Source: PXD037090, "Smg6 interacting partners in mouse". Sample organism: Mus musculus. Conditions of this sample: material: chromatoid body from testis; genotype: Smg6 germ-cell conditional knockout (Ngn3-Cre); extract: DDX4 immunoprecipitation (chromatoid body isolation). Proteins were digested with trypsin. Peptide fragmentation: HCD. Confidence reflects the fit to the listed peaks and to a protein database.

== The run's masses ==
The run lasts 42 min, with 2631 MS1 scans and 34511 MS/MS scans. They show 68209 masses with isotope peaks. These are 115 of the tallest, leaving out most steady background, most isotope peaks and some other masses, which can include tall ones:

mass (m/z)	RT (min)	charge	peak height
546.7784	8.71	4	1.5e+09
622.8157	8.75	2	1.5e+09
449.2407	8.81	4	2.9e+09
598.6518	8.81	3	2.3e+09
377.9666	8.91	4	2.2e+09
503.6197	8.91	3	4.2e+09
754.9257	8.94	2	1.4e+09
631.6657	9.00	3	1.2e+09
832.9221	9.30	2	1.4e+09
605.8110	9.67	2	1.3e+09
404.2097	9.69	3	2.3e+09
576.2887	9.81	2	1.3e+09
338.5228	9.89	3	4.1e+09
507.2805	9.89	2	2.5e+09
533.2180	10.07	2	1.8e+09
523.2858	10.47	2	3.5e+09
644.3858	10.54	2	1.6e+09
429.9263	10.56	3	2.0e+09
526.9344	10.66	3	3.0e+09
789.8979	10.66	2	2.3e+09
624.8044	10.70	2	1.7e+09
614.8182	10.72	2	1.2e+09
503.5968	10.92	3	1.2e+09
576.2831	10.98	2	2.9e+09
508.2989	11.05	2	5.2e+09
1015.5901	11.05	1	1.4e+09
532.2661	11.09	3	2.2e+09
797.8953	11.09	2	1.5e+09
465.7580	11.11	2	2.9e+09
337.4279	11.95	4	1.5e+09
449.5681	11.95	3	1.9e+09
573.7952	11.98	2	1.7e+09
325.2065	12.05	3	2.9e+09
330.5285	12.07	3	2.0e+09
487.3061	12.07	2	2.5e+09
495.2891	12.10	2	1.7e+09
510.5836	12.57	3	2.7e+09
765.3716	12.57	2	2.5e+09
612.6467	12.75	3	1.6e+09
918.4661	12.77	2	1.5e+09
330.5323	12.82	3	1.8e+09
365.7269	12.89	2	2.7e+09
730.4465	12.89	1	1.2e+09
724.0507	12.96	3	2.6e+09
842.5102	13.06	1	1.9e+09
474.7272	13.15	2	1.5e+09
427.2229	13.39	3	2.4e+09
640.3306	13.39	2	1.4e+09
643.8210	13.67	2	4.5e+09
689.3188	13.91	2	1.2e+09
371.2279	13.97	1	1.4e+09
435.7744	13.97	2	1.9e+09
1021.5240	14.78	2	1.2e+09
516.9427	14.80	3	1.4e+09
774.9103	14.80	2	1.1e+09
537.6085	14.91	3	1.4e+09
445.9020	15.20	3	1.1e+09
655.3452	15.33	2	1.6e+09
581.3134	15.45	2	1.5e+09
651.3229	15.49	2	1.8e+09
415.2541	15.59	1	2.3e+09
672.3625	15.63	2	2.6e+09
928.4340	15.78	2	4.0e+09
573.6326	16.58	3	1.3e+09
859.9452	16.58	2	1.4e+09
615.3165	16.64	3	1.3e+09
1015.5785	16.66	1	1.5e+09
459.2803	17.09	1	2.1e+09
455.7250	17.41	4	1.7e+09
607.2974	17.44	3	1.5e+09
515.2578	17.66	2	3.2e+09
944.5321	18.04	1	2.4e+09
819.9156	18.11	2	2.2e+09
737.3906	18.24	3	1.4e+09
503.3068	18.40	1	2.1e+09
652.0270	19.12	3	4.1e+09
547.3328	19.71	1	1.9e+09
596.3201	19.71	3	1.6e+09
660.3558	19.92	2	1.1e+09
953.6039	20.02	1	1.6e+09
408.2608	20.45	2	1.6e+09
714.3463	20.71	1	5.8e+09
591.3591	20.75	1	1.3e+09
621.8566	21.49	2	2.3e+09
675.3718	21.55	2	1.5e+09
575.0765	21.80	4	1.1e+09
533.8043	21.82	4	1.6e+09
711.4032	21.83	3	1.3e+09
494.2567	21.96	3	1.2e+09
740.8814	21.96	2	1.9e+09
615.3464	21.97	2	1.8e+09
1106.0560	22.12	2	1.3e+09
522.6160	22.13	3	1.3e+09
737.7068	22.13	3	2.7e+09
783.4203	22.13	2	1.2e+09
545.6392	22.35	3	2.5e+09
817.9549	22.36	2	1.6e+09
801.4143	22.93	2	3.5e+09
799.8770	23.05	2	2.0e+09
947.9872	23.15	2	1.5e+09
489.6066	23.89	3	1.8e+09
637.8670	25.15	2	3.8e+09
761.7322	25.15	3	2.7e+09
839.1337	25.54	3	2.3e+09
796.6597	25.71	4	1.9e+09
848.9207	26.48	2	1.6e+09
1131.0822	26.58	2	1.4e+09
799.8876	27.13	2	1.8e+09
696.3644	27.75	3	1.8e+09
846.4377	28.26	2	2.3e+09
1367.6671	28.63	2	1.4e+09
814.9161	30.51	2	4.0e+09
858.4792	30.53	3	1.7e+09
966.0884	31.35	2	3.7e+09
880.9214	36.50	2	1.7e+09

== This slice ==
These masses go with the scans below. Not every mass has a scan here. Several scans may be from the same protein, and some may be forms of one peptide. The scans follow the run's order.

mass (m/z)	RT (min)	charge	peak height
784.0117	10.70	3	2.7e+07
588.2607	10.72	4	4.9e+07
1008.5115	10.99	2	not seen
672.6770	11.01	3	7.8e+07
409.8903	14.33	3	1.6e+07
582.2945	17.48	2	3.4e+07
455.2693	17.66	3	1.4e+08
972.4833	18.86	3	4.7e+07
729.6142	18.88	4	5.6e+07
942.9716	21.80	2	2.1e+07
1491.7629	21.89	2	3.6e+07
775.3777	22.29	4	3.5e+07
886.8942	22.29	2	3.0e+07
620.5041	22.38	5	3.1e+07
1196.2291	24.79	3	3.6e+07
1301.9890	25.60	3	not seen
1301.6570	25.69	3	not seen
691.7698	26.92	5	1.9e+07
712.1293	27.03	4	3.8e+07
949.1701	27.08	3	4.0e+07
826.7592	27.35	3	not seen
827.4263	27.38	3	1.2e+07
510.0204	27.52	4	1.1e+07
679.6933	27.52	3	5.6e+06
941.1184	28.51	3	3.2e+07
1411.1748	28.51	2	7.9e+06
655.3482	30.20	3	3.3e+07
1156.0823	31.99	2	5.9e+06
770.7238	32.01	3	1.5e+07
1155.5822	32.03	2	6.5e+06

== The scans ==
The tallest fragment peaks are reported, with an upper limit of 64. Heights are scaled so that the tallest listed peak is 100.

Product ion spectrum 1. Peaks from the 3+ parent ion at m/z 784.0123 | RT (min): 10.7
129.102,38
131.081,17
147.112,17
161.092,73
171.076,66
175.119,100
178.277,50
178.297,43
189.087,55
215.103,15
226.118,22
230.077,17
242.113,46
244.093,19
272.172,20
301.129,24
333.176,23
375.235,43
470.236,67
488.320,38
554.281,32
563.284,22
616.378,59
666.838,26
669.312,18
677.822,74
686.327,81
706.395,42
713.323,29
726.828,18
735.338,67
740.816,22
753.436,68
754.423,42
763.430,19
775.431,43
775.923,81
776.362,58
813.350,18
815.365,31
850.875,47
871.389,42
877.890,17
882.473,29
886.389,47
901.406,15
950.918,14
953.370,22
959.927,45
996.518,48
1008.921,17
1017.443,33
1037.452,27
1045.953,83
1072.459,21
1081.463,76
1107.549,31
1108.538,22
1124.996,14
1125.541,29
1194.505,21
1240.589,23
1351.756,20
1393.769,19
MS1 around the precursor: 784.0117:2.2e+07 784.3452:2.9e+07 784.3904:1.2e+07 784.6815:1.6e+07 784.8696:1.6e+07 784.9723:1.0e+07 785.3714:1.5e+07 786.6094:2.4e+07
Plausible peptides: {"TSAGDFAAAREESADGTGADHGEK": "firm"}
Peak annotations:
129.102,y1-18
147.112,y1
161.092,a2
171.076,b2-18
189.087,b2
242.113,b3-18
244.093,internal-AGD
333.176,y3
470.236,y4
713.323,y7
815.365,y16^2+
850.875,y17^2+
871.389,y9
877.890,y18-17^2+
886.389,y18^2+
950.918,y19-18^2+
959.927,y19^2+
1008.921,y20-17^2+
1017.443,y20^2+
1045.953,y21^2+
1072.459,y22-18^2+
1081.463,y22^2+
1124.996,y23^2+
Looks chimeric with: VDNDENEHQLSLR (2+), giving y1 175.119, b2 215.103, y3 375.235, y4 488.320, y5 616.378, y6 753.436, y7 882.473, y8 996.518, b10 1194.505, y10 1240.589

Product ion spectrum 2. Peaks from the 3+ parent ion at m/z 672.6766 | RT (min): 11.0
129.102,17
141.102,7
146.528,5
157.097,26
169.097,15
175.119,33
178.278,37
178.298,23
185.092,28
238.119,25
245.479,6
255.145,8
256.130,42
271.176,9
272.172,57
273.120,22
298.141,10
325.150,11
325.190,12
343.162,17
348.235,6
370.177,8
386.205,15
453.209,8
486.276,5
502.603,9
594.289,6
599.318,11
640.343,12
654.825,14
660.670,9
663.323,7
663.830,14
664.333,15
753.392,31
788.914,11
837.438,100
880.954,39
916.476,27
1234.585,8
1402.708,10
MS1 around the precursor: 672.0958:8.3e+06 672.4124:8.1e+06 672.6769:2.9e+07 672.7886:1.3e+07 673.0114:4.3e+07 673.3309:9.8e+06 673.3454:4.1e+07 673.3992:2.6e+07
Plausible peptides: {"SPASPAPEAVQRPEPTEPR": "firm"}
Peak annotations:
141.102,internal-PA-28
157.097,a2
169.097,internal-PA
175.119,y1
185.092,b2
238.119,b3-18
255.145,y2-17
256.130,b3
272.172,y2
298.141,internal-APE
325.150,b4-18
343.162,b4
599.318,y5
640.343,y11^2+
753.392,y13^2+
788.914,y14^2+
837.438,y15^2+
880.954,y16^2+
916.476,y17^2+

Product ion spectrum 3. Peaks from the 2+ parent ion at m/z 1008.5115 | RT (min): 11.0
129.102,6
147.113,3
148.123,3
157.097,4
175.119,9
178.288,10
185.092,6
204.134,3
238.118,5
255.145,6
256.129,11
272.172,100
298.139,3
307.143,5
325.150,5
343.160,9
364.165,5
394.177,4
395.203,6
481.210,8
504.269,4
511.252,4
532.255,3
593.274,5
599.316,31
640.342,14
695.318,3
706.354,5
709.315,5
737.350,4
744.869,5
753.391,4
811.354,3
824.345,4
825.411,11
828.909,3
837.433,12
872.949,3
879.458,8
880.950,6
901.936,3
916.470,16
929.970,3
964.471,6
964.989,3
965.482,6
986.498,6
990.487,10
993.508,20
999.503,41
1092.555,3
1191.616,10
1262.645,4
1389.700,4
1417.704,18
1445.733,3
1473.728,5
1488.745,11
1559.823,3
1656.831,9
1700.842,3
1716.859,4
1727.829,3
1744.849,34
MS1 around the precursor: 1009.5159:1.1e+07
Same neutral mass as scan 2, in a different charge state and at about the same time. The peaks in common include that scan's y1, y2, y5, y11^2+, y13^2+, y15^2+, y16^2+ and y17^2+.
Plausible peptides: {"SPASPAPEAVQRPEPTEPR": "firm"}
Peak annotations:
157.097,a2
175.119,y1
185.092,b2
238.118,b3-18
255.145,y2-17
256.129,b3
272.172,y2
298.139,internal-APE
325.150,b4-18
343.160,b4
511.252,b6
599.316,y5
640.342,y11^2+
737.350,b8
744.869,y13-17^2+
753.391,y13^2+
825.411,y7
837.433,y15^2+
880.950,y16^2+
916.470,y17^2+
964.989,y18^2+
999.503,precursor-18^2+
1092.555,y9-17
1191.616,b12
1262.645,y11-17
1417.704,b14
1488.745,y13-17
1656.831,y15-17
1716.859,a17
1727.829,b17-17
1744.849,b17
Looks chimeric with: TGVHHYSGNNIELGTAC(+57.02)GK (2+), giving y1 147.113, y2 204.134, y3 364.165, b4 395.203, y6 593.274, y7 706.354

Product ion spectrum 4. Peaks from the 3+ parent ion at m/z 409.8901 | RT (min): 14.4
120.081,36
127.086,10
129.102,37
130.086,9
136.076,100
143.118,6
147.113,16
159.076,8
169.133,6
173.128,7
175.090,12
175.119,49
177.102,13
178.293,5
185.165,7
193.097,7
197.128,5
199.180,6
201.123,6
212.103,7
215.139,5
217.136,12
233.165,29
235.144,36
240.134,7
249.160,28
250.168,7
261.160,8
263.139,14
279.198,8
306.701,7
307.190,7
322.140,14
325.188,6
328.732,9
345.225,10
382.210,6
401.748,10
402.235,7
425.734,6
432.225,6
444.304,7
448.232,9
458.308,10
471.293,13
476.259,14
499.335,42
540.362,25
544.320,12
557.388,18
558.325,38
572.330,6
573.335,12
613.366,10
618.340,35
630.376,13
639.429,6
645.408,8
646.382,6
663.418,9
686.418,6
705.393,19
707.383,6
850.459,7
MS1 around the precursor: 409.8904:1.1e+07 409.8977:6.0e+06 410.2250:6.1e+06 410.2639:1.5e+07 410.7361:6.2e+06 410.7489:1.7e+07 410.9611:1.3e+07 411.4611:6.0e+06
Plausible peptides: {"YLTGYMPVKR": "firm"}
Peak annotations:
136.076,Y immonium
175.119,y1
249.160,a2
250.168,y4^2+
322.140,internal-TGY
425.734,y7^2+
476.259,y8^2+
499.335,y4
630.376,y5
850.459,y7

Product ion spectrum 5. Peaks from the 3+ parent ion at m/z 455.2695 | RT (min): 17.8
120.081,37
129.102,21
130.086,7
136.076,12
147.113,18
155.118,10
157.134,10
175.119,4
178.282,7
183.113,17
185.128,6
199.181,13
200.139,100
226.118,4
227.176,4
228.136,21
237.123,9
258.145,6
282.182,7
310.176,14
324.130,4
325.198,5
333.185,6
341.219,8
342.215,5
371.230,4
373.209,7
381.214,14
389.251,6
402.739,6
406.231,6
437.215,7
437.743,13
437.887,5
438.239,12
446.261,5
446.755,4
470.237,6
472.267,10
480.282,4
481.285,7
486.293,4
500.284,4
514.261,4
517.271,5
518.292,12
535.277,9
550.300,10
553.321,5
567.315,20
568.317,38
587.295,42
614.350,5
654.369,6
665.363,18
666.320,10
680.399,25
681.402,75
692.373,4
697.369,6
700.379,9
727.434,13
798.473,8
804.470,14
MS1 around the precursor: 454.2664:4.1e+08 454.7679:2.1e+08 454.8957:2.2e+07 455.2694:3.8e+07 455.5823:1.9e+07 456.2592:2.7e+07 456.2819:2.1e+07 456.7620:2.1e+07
Plausible peptides: unknown

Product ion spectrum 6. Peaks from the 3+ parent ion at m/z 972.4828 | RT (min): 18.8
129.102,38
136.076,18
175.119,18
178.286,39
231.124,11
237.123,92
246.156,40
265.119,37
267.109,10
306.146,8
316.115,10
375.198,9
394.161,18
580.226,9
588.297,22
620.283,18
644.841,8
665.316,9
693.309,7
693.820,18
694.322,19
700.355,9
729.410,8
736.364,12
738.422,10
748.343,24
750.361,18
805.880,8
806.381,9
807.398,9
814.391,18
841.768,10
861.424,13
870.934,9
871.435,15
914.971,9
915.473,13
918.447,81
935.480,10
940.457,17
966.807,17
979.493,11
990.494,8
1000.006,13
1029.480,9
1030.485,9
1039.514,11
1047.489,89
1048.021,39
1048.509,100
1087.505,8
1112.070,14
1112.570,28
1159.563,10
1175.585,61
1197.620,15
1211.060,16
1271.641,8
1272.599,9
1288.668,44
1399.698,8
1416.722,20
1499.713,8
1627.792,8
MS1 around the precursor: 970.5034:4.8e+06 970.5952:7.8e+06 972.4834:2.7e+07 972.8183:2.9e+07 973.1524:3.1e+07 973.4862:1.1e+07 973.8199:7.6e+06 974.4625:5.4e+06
Plausible peptides: {"TYEEGLKHEANNLQLKEGLQNMEAR": "firm"}
Peak annotations:
136.076,Y immonium
175.119,y1
237.123,a2
246.156,y2
265.119,b2
267.109,internal-HE
316.115,internal-EEG
375.198,y3
394.161,b3
580.226,b5
588.297,y10^2+
620.283,y5
644.841,y11^2+
665.316,a6
693.309,b6
693.820,b12^2+
694.322,b12^2+ M+1
700.355,y12-17^2+
748.343,y6
750.361,b13^2+
805.880,b14-17^2+
806.381,b14-17^2+ M+1
814.391,b14^2+
861.424,y7
870.934,b15^2+
871.435,b15^2+ M+1
914.971,y16^2+
915.473,y16^2+ M+1
918.447,y8
940.457,b8-18
966.807,precursor-17^3+
979.493,y17^2+
990.494,b17-18^2+
1029.480,y9-18
1030.485,y9-18 M+1
1039.514,y18-17^2+
1047.489,y9
1048.021,y18^2+
1087.505,b9
1112.070,y19^2+
1112.570,y19^2+ M+1
1175.585,y10
1271.641,y11-17
1288.668,y11
1399.698,y12-17
1416.722,y12
1499.713,b13

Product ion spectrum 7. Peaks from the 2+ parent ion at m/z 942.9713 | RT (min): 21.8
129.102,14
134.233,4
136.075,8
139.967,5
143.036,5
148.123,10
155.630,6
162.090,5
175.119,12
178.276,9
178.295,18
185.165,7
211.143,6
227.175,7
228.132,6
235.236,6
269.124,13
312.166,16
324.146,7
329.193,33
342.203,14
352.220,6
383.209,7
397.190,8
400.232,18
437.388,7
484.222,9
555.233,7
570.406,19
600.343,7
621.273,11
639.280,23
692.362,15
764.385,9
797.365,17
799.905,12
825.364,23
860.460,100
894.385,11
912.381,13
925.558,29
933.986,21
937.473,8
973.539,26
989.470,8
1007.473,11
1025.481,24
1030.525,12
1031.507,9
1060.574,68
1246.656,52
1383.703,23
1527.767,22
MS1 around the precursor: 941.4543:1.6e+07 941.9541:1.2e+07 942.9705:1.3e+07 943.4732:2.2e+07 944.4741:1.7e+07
Plausible peptides: {"GGTAAGSHWSLPYSLAPGR": "firm"}
Peak annotations:
136.075,Y immonium
175.119,y1
211.143,internal-LP
269.124,b4-18
312.166,y3-17
324.146,internal-HW
329.193,y3
383.209,y4-17
397.190,b6-18
400.232,y4
484.222,b7-18
600.343,y6
621.273,b8-18
639.280,b8
692.362,y12^2+
764.385,y14^2+
797.365,a9
799.905,y15^2+
825.364,b9
860.460,y8
894.385,b10-18
912.381,b10
973.539,y9
1007.473,b11-18
1025.481,b11
1060.574,y10
1246.656,y11
1383.703,y12
1527.767,y14

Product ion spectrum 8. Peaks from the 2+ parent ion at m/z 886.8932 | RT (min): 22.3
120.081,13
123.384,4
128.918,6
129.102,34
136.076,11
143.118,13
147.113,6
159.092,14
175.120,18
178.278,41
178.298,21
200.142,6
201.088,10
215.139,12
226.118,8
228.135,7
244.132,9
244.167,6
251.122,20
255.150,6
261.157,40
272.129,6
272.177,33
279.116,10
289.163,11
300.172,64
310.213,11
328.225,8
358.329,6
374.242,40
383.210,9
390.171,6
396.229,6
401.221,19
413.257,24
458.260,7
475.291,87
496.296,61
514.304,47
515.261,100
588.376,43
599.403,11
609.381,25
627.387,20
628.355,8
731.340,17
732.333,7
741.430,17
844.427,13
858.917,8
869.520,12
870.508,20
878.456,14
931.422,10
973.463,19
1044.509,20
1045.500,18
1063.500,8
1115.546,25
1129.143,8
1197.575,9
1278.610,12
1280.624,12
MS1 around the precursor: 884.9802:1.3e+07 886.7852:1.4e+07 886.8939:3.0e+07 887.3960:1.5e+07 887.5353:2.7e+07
Plausible peptides: {"MFSEYAAEITDPENR": "firm"}
Peak annotations:
120.081,F immonium
136.076,Y immonium
175.120,y1
251.122,a2
272.129,internal-AAE
279.116,b2
289.163,y2
515.261,y4
731.340,y6
844.427,y7
973.463,y8
1044.509,y9
1115.546,y10
1278.610,y11

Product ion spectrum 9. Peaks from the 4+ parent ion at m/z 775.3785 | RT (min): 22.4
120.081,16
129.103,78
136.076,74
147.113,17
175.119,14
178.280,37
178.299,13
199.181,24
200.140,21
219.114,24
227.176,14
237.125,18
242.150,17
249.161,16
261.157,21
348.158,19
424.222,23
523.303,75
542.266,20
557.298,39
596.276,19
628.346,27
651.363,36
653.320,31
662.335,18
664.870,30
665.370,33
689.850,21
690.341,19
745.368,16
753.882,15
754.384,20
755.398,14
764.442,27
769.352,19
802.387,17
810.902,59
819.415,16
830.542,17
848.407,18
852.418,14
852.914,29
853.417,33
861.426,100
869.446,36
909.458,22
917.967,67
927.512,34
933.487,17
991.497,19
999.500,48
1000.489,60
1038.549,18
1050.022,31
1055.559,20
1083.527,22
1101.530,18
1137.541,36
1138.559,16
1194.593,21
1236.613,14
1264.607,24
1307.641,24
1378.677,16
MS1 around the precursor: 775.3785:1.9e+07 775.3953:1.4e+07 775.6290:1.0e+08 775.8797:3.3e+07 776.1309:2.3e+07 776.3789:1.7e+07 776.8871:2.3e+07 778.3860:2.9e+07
Plausible peptides: {"AKELDPTNMTYITNQAAVHFEKGDYNK": "firm"}
Peak annotations:
120.081,F immonium
129.103,y1-18
136.076,Y immonium
147.113,y1
200.140,b2
242.150,internal-AAV
261.157,y2
424.222,y3
542.266,b10-18^2+
557.298,b5
596.276,y5
689.850,y12^2+
745.368,y13-17^2+
753.882,y13^2+
754.384,y13^2+ M+1
755.398,b7
802.387,y14-17^2+
810.902,y14^2+
852.418,b8-17
852.914,y15-17^2+
853.417,y7
861.426,y15^2+
869.446,b8
909.458,y16-17^2+
917.967,y16^2+
999.500,y17^2+
1000.489,b9
1050.022,b19^2+
1083.527,b10-18
1101.530,b10
1137.541,y9
1236.613,y10
1264.607,b11
1307.641,y11
1378.677,y12
Looks chimeric with: FAEFQYLQPGPPR (2+), giving y1 175.119, b2 219.114, b3 348.158, y5 523.303, y6 651.363, y8 927.512

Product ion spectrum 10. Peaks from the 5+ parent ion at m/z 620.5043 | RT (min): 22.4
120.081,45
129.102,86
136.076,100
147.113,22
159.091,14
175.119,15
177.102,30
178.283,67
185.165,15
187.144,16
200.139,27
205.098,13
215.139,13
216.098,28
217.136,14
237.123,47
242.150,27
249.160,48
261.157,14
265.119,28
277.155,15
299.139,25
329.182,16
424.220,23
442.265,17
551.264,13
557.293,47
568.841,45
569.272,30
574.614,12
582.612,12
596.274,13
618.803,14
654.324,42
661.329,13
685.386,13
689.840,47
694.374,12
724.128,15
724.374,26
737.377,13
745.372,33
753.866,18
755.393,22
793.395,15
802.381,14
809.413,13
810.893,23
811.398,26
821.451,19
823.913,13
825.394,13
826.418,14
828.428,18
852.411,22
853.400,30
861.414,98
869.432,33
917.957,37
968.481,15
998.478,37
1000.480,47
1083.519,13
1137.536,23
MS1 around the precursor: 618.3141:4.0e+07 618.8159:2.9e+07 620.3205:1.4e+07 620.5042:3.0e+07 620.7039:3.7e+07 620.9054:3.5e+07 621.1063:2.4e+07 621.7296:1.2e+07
The same neutral mass as scan 9, at another charge and at about the same time. Shared peaks include that scan's y5, y7, y9, y12^2+, y13^2+, y14^2+, y15^2+ and y16^2+.
Plausible peptides: {"AKELDPTNMTYITNQAAVHFEKGDYNK": "firm"}
Peak annotations:
120.081,F immonium
129.102,y1-18
136.076,Y immonium
147.113,y1
187.144,internal-IT-28
200.139,b2
215.139,internal-IT
216.098,internal-TN
237.123,internal-TY-28
242.150,internal-AAV
249.160,internal-YI-28
261.157,y2
265.119,internal-TY
277.155,internal-YI
329.182,b3
424.220,y3
442.265,b4
551.264,b10^2+
557.293,b5
569.272,y9^2+
574.614,y15^3+
596.274,y5
618.803,y10^2+
654.324,y11^2+
689.840,y12^2+
724.374,y6
737.377,b7-18
753.866,y13^2+
755.393,b7
802.381,y14-17^2+
810.893,y14^2+
811.398,y14^2+ M+1
852.411,b8-17
853.400,y7
861.414,y15^2+
869.432,b8
917.957,y16^2+
1000.480,b9
1083.519,b10-18
1137.536,y9

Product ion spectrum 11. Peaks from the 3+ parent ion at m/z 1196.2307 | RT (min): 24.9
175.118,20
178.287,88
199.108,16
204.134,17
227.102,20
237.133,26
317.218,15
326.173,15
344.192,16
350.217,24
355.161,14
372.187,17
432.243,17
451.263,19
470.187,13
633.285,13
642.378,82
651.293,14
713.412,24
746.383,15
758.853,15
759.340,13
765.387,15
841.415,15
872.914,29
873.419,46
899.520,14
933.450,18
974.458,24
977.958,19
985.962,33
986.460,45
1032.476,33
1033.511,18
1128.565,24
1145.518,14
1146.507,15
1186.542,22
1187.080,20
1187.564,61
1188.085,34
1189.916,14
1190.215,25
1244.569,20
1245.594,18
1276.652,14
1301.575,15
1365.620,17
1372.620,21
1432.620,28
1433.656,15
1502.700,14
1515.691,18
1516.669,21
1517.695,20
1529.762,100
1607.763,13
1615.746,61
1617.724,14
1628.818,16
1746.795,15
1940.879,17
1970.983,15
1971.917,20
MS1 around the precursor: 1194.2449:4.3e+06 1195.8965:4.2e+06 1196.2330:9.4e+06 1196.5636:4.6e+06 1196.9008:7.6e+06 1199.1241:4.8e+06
Plausible peptides: {"SGVGAPDPGAAHAEGELVPEPEQ(+0.98)DFGGDSVAPLDLGK": "tentative"}
Peak annotations:
204.134,y2
317.218,y3
344.192,a5
372.187,b5
432.243,y4
642.378,y6
713.412,y7
758.853,b17^2+
873.419,y17^2+
899.520,y9
977.958,y19-17^2+
986.460,y19^2+
1190.215,precursor-18^3+
1502.700,y15-17
1615.746,b18
1971.917,y19

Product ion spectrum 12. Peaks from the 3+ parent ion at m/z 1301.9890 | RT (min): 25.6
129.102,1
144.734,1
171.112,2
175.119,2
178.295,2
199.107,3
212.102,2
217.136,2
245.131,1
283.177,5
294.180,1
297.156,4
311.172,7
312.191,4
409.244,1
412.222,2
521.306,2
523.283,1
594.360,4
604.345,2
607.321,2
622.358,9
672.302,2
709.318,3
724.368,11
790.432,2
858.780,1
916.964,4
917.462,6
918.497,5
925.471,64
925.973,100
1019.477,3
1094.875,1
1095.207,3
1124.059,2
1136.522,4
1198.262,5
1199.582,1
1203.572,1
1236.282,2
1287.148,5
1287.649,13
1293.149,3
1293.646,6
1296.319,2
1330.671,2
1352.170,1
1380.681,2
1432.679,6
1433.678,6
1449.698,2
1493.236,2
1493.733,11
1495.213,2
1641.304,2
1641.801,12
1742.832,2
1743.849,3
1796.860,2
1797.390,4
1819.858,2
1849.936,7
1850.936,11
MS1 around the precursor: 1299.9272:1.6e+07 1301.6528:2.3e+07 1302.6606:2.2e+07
Plausible peptides: {"TPLPGGVPAQPEGEPPGLFPDPPYPYRYPAAAAAN(+0.98)TAR": "speculative", "TPLPGGVPAQPEGEPPGLFPDPPYPYRYPAAAAANTAR selected as M+1": "speculative"}
Deamidation and a 13C precursor both add about 1 Da.
Peak annotations for the first candidate:
171.112,a2
175.119,y1
199.107,b2
212.102,internal-PGG
245.131,internal-FP
294.180,b3-18
297.156,internal-PAQ
311.172,internal-PGGV
312.191,b3
409.244,b4
521.306,internal-PLPGGV
523.283,b6
594.360,a7
604.345,b7-18
622.358,b7
790.432,b9
916.964,y17-18^2+
917.462,y17-17^2+
918.497,b10
925.973,y17^2+
1198.262,y35^3+
1287.649,y24^2+
1296.319,precursor-17^3+
1330.671,b14
1352.170,y25^2+
1380.681,y26^2+
1493.733,y14
1641.801,y31^2+
1796.860,y35^2+
1850.936,y17

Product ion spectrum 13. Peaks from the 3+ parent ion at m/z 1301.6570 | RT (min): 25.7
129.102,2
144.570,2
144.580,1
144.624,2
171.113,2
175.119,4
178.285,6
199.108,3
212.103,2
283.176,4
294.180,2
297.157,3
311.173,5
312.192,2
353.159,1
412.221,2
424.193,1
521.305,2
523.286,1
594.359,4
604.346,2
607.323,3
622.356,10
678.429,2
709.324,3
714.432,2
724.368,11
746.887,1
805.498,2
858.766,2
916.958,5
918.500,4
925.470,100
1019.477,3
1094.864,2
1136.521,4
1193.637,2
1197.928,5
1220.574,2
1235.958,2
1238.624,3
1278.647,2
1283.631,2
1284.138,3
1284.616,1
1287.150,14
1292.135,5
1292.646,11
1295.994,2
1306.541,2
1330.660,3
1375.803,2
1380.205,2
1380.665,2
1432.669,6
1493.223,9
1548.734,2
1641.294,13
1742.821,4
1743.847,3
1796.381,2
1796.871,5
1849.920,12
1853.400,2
Plausible peptides: {"TPLPGGVPAQPEGEPPGLFPDPPYPYRYPAAAAANTAR": "good"}
Peak annotations:
171.113,a2
175.119,y1
199.108,b2
212.103,internal-PGG
294.180,b3-18
297.157,internal-PAQ
311.173,internal-PGGV
312.192,b3
521.305,internal-PLPGGV
523.286,b6
594.359,a7
604.346,b7-18
622.356,b7
746.887,y14^2+
916.958,y17-17^2+
918.500,b10
925.470,y17^2+
1197.928,y35^3+
1238.624,y23^2+
1278.647,y24-17^2+
1287.150,y24^2+
1295.994,precursor-17^3+
1330.660,b14
1493.223,y28^2+
1548.734,y29-17^2+
1641.294,y31^2+
1796.381,y35^2+
1796.871,y35^2+ M+1
1849.920,y17

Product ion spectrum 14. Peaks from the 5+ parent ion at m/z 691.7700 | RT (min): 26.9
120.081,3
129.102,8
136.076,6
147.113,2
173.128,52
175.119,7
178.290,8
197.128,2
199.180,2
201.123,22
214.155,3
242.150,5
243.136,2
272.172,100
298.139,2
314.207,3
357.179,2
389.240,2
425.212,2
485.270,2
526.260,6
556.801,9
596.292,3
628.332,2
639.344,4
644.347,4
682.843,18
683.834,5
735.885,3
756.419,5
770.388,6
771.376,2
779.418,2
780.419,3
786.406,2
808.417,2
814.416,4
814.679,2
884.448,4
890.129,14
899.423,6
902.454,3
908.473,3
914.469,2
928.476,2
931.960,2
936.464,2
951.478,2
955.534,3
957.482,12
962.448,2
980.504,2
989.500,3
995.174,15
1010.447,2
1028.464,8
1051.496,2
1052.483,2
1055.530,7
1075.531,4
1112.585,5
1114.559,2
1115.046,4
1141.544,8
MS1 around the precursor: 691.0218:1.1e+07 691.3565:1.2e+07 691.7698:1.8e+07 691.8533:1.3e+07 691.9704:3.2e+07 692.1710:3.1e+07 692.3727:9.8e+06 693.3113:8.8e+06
Plausible peptides: {"SLLSDPTYRELIEQLQNKPSDLGTKLQDPR": "tentative"}
Peak annotations:
136.076,Y immonium
173.128,a2
175.119,y1
201.123,b2
214.155,internal-QL-28
242.150,internal-QL
272.172,y2
314.207,b3
357.179,internal-LQD
485.270,internal-KLQD
814.416,b14-18^2+

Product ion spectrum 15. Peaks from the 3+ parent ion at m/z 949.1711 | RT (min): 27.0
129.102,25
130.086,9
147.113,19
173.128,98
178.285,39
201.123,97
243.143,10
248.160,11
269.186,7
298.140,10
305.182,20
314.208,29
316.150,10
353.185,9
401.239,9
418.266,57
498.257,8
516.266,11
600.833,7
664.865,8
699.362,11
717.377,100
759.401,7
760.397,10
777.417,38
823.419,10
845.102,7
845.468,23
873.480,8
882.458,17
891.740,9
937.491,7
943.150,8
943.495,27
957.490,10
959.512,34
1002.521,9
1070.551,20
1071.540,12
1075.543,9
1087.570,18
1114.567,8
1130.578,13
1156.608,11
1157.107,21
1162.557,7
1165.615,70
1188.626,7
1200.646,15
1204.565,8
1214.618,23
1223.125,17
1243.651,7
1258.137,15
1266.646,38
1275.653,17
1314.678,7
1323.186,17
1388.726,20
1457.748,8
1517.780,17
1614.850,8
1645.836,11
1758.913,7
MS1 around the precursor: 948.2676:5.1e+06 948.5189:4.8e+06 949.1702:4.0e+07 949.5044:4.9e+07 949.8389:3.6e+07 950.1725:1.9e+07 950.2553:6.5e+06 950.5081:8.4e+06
Plausible peptides: {"SLLSDPTYRELIEQLQNKPSDLGTK": "firm"}
Peak annotations:
129.102,y1-18
130.086,y1-17
147.113,y1
173.128,a2
201.123,b2
243.143,internal-NK
248.160,y2
298.140,internal-LSD-18
305.182,y3
314.208,b3
316.150,internal-LSD
401.239,b4
418.266,y4
498.257,b5-18
516.266,b5
600.833,y11^2+
664.865,y12^2+
699.362,y7-18
717.377,y7
759.401,b13^2+
760.397,internal-PTYREL
777.417,y14-17^2+
823.419,b14^2+
845.468,y8
882.458,y23^3+
943.150,precursor-18^3+
943.495,precursor-17^3+
959.512,y9
1070.551,y10-17
1087.570,y10
1156.608,y20-18^2+
1157.107,b20^2+
1162.557,b10
1165.615,y20^2+
1200.646,y11
1214.618,b21^2+
1223.125,y21^2+
1258.137,y22-17^2+
1266.646,y22^2+
1275.653,b11
1314.678,y23-17^2+
1323.186,y23^2+
1388.726,b12
1457.748,y13
1517.780,b13
1645.836,b14
1758.913,b15

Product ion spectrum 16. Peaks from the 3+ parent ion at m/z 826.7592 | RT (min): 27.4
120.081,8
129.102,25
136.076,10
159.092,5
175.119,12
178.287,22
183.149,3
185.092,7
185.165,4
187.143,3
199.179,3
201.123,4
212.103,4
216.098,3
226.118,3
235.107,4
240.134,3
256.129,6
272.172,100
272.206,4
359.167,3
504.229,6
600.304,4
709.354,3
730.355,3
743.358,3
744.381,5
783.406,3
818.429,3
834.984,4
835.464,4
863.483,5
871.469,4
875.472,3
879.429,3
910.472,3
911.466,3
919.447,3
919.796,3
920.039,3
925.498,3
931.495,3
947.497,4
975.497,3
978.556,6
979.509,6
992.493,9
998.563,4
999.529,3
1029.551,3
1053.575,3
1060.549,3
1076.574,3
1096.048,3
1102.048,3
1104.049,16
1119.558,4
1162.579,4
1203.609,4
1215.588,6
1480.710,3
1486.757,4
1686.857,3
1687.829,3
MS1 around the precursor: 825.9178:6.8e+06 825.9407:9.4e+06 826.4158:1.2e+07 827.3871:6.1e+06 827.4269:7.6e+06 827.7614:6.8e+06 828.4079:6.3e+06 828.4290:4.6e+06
Plausible peptides: {"KFMNPFNLPNLYQKLENDPR": "firm"}
Peak annotations:
120.081,F immonium
136.076,Y immonium
175.119,y1
212.103,internal-NP
272.172,y2
504.229,b4-17
600.304,b5-18
743.358,y6
871.469,y7
879.429,b7
979.509,y16^2+
992.493,b8
999.529,y8
1102.048,y18^2+
1104.049,b18^2+
1162.579,y9
1203.609,b10
1486.757,y12

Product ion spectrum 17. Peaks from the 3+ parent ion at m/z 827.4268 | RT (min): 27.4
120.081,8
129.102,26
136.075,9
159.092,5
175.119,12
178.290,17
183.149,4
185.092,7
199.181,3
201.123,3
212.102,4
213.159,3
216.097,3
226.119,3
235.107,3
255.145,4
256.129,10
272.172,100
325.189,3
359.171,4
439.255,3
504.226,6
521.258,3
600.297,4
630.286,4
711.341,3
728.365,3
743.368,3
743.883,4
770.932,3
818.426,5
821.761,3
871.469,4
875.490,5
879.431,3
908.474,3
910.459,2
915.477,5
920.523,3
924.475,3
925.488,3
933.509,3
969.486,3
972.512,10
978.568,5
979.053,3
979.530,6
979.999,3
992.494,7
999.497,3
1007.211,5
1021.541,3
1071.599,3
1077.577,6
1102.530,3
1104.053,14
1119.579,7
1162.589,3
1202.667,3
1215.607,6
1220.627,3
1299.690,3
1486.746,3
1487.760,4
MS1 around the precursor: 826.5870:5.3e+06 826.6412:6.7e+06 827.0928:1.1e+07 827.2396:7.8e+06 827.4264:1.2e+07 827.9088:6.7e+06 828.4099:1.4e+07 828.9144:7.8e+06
Plausible peptides: {"KFMNPFNLPNLYQKLENDPR selected as M+2": "good"}
Peak annotations:
120.081,F immonium
136.075,Y immonium
175.119,y1
212.102,internal-NP
255.145,y2-17
272.172,y2
325.189,internal-NLP
359.171,internal-NPF
504.226,b4-17
521.258,b4
600.297,b5-18
630.286,y5
743.368,y6
743.883,y12^2+
871.469,y7
879.431,b7
992.494,b8
1104.053,b18^2+
1162.589,y9
1486.746,y12
1487.760,y12 M+1

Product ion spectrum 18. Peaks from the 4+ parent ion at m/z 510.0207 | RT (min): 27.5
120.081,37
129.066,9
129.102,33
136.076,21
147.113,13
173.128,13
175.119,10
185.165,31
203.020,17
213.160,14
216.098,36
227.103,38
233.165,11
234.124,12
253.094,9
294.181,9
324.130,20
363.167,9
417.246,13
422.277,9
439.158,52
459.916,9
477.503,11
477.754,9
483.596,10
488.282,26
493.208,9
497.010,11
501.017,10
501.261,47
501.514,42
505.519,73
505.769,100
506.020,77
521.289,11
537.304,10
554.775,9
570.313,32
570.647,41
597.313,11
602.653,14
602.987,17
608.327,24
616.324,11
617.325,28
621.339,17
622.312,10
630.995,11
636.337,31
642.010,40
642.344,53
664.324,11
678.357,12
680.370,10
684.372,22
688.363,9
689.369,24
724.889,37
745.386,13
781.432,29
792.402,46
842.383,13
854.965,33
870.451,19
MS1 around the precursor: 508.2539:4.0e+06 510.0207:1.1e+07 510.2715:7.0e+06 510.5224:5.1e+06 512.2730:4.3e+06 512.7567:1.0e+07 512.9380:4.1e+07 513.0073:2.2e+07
Plausible peptides: {"(+42.01)-ATNFLAHEKIWFDKFK": "firm"}
Peak annotations:
120.081,F immonium
129.102,y1-18
147.113,y1
294.181,y2
363.167,internal-TNF
422.277,y3
459.916,y10^3+
483.596,y11^3+
505.519,precursor-18^4+
505.769,precursor-17^4+
506.020,precursor-17^4+ M+1
521.289,y12^3+
537.304,y4
570.313,y13^3+
570.647,y13^3+ M+1
608.327,y14^3+
630.995,b15^3+
642.010,y15^3+
642.344,y15^3+ M+1
680.370,y10-18^2+
684.372,y5
689.369,y10^2+
724.889,y11^2+
781.432,y12^2+
854.965,y13^2+
870.451,y6

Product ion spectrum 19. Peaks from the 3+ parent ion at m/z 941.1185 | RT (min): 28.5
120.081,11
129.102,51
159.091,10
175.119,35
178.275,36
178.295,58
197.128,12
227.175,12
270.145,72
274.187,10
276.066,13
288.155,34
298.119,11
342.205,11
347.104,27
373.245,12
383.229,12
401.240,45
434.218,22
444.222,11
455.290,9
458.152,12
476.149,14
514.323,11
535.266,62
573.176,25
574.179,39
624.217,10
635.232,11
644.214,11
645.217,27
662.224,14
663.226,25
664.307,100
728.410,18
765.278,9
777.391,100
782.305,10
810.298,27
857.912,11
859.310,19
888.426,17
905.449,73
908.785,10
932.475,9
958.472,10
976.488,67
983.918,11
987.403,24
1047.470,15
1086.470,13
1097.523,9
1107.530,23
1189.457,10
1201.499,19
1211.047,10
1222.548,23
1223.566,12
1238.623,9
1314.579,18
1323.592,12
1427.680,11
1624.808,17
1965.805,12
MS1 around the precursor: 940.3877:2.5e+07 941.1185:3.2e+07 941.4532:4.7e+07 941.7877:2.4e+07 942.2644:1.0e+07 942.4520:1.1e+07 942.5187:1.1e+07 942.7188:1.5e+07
Plausible peptides: {"SSILLDVKPWDDETDMAQLETC(+57.02)VR": "firm"}
Peak annotations:
159.091,W immonium
175.119,y1
227.175,internal-IL
270.145,b3-18
274.187,y2
288.155,b3
342.205,internal-LLD
373.245,a4
383.229,b4-18
401.240,b4
434.218,y3
444.222,y7-18^2+
455.290,internal-ILLD
514.323,b5
535.266,y4
664.307,y5
777.391,y6
857.912,b15^2+
888.426,y7-17
905.449,y7
958.472,y8-18
976.488,y8
1047.470,y17^2+
1107.530,y9
1211.047,y20^2+
1222.548,y10
1323.592,y11

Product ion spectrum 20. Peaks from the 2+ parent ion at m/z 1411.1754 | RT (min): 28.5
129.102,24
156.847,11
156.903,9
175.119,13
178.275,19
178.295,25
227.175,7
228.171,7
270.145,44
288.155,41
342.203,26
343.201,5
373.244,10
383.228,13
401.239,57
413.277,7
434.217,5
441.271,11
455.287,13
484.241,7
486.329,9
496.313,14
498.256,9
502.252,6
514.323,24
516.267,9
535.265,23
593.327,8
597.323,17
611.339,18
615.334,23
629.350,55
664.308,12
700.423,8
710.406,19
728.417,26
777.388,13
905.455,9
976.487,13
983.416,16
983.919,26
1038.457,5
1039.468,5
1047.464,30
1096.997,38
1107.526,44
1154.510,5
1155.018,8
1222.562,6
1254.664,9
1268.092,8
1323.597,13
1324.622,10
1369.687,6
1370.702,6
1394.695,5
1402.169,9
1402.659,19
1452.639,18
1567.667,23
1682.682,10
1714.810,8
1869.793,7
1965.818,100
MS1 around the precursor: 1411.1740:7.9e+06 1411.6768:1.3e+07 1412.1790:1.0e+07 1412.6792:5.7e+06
Same neutral mass as scan 19, at another charge and at about the same time. Recurring here: scan 19's y5, y6, y7, y8, y9, y10, y11 and y17^2+.
Plausible peptides: {"SSILLDVKPWDDETDMAQLETC(+57.02)VR": "firm"}
Peak annotations:
175.119,y1
227.175,internal-IL
228.171,internal-VK
270.145,b3-18
288.155,b3
342.203,internal-LLD
373.244,a4
383.228,b4-18
401.239,b4
434.217,y3
441.271,internal-LLDV
455.287,internal-ILLD
486.329,a5
496.313,b5-18
514.323,b5
535.265,y4
611.339,b6-18
629.350,b6
664.308,y5
700.423,a7
710.406,b7-18
728.417,b7
777.388,y6
905.455,y7
976.487,y8
983.416,y16^2+
983.919,y16^2+ M+1
1038.457,y17-18^2+
1047.464,y17^2+
1096.997,y18^2+
1107.526,y9
1154.510,y19^2+
1155.018,y19^2+ M+1
1222.562,y10
1254.664,b11
1323.597,y11
1369.687,b12
1370.702,b12 M+1
1402.169,precursor-18^2+
1402.659,precursor-17^2+
1452.639,y12
1567.667,y13
1682.682,y14
1714.810,b15
1965.818,y16

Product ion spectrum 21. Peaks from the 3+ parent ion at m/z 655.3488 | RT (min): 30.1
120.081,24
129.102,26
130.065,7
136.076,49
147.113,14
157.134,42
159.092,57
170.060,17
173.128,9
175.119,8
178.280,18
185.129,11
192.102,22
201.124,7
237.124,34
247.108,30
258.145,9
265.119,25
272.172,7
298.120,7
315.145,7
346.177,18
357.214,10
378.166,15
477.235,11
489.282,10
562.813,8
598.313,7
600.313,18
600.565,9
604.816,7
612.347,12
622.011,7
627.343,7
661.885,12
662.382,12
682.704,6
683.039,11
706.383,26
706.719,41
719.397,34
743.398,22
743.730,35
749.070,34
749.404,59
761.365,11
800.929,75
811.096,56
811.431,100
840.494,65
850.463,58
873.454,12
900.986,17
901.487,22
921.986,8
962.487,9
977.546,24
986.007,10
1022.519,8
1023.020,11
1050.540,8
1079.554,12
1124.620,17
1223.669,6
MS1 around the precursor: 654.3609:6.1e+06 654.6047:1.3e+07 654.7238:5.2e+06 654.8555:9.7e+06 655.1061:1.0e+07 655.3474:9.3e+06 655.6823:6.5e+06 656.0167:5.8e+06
Plausible peptides: {"YTVYDVVFHPEALALAR": "firm"}
Peak annotations:
120.081,F immonium
136.076,Y immonium
175.119,y1
237.124,a2
247.108,b2-18
265.119,b2
346.177,b3-18
378.166,internal-VYD
477.235,internal-VYDV
489.282,y9^2+
562.813,y10^2+
612.347,y11^2+
661.885,y12^2+
662.382,y12^2+ M+1
719.397,y13^2+
800.929,y14^2+
840.494,y8
850.463,y15^2+
900.986,y16^2+
901.487,y16^2+ M+1
977.546,y9
1124.620,y10

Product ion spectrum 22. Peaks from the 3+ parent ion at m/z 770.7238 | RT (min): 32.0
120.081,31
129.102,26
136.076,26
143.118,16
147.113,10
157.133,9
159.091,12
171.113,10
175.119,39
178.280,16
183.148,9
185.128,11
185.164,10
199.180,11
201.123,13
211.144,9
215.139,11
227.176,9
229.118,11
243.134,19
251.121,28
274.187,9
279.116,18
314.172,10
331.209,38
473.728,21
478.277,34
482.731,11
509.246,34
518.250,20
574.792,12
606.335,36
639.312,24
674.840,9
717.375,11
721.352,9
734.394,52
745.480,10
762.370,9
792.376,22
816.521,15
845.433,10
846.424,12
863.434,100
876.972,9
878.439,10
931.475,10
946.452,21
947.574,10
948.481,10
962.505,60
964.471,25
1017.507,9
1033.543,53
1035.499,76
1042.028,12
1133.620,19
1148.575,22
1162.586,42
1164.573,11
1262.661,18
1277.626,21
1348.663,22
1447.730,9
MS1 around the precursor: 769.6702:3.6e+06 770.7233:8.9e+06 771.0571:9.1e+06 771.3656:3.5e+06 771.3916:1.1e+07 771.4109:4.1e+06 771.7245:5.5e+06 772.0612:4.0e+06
Plausible peptides: {"FREMLDATALEAVEQQFGVR": "firm"}
Peak annotations:
120.081,F immonium
143.118,internal-AV-28
157.133,internal-AL-28
171.113,internal-AV
175.119,y1
185.128,internal-AL
201.123,internal-LD-28
215.139,internal-LE-28
229.118,internal-LD
243.134,internal-LE
274.187,y2
314.172,internal-ALE
331.209,y3
473.728,b8-18^2+
478.277,y4
482.731,b8^2+
509.246,b9-18^2+
518.250,b9^2+
574.792,b10^2+
606.335,y5
639.312,b11^2+
717.375,y6-17
734.394,y6
792.376,b6
845.433,y7-18
863.434,y7
946.452,b8-18
962.505,y8
1033.543,y9
1035.499,b9
1148.575,b10
1162.586,y10
1277.626,b11
1348.663,b12
1447.730,b13

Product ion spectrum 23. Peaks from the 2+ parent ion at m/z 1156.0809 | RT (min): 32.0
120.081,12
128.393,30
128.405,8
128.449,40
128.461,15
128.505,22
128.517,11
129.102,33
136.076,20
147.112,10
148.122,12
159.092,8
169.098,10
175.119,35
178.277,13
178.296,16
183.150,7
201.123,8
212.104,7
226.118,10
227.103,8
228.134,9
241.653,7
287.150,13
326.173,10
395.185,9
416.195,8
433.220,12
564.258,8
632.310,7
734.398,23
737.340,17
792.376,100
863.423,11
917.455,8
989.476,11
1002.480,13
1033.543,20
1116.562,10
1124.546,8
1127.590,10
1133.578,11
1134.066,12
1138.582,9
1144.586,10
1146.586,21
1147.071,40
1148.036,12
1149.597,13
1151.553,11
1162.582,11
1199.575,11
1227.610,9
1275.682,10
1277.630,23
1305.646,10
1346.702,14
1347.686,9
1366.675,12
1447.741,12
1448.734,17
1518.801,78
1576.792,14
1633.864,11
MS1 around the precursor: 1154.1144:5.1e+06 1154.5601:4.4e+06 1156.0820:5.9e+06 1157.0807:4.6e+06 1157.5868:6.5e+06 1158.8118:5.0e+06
Plausible peptides: {"FREMLDATALEAVEQQFGVR selected as M+1": "firm"}
Peak annotations:
120.081,F immonium
175.119,y1
287.150,b2-17
416.195,b3-17
433.220,b3
564.258,b4
734.398,y6
792.376,b6
863.423,b7
1033.543,y9
1144.586,y10-18
1146.586,precursor-18^2+
1147.071,precursor-17^2+
1162.582,y10
1275.682,y11
1277.630,b11
1346.702,y12
1447.741,b13
1448.734,b13 M+1
1518.801,y14
1576.792,b14

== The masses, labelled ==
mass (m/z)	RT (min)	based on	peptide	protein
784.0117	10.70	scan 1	TSAGDFAAAREESADGTGADHGEK	Dnaaf2
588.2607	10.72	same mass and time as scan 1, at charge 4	TSAGDFAAAREESADGTGADHGEK	Dnaaf2
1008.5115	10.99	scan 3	SPASPAPEAVQRPEPTEPR	Dnaaf2
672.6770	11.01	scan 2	SPASPAPEAVQRPEPTEPR	Dnaaf2
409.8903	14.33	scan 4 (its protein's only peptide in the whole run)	YLTGYMPVKR	Ankrd48 (rests on one peptide)
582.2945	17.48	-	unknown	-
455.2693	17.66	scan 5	unknown	-
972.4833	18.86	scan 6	TYEEGLKHEANNLQLKEGLQNMEAR	Stip1
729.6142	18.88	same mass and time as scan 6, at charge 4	TYEEGLKHEANNLQLKEGLQNMEAR	Stip1
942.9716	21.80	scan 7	GGTAAGSHWSLPYSLAPGR	Dnaaf2
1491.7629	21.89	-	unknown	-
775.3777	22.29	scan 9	AKELDPTNMTYITNQAAVHFEKGDYNK	Stip1
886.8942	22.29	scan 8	MFSEYAAEITDPENR	Dnaaf2
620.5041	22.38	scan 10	AKELDPTNMTYITNQAAVHFEKGDYNK	Stip1
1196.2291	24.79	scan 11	SGVGAPDPGAAHAEGELVPEPEQ(+0.98)DFGGDSVAPLDLGK (only a guess)	Dnaaf2, if the peptide is right
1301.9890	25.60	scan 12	TPLPGGVPAQPEGEPPGLFPDPPYPYRYPAAAAAN(+0.98)TAR (only a guess)	Dnaaf2, if the peptide is right
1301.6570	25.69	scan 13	TPLPGGVPAQPEGEPPGLFPDPPYPYRYPAAAAANTAR	Dnaaf2
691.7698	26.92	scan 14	SLLSDPTYRELIEQLQNKPSDLGTKLQDPR (uncertain)	Stip1, if the peptide is right
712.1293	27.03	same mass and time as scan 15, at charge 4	SLLSDPTYRELIEQLQNKPSDLGTK	Stip1
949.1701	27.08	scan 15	SLLSDPTYRELIEQLQNKPSDLGTK	Stip1
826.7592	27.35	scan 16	KFMNPFNLPNLYQKLENDPR	Stip1
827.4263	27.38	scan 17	KFMNPFNLPNLYQKLENDPR selected as M+2	Stip1
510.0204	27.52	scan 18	(+42.01)-ATNFLAHEKIWFDKFK	Eef1d (or a close relative)
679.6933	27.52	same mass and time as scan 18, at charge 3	(+42.01)-ATNFLAHEKIWFDKFK	Eef1d (or a close relative)
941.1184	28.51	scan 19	SSILLDVKPWDDETDMAQLETC(+57.02)VR	Eef1d (or a close relative)
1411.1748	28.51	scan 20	SSILLDVKPWDDETDMAQLETC(+57.02)VR	Eef1d (or a close relative)
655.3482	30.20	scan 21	YTVYDVVFHPEALALAR	Dnaaf2
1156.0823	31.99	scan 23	FREMLDATALEAVEQQFGVR selected as M+1	Dnaaf2
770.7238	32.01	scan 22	FREMLDATALEAVEQQFGVR	Dnaaf2
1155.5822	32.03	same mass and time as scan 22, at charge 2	FREMLDATALEAVEQQFGVR	Dnaaf2

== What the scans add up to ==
- Scans 1, 2, 3, 7, 8, 13, 21, 22 and 23: 7 peptides of Protein kintoun (Dnaaf2, Q8BPI1). These scans cover residues 35-49, 110-128, 138-154, 159-178, 202-258 and 381-404 of its 814 residues. Scans 11 and 12 may belong here too.
- Scans 6, 9, 10, 15, 16 and 17: 4 peptides of Stress-induced-phosphoprotein 1 (Stip1, Q60864). These scans cover residues 94-118, 123-142, 145-169 and 251-277 of its 543 residues. Scan 14 may belong here too.
- Scans 18, 19 and 20: 2 peptides of Isoform 3 of Elongation factor 1-delta (Eef1d, P57776-3). These scans cover residues 381-396 and 575-598 of its 660 residues. Each could also come from a close relative.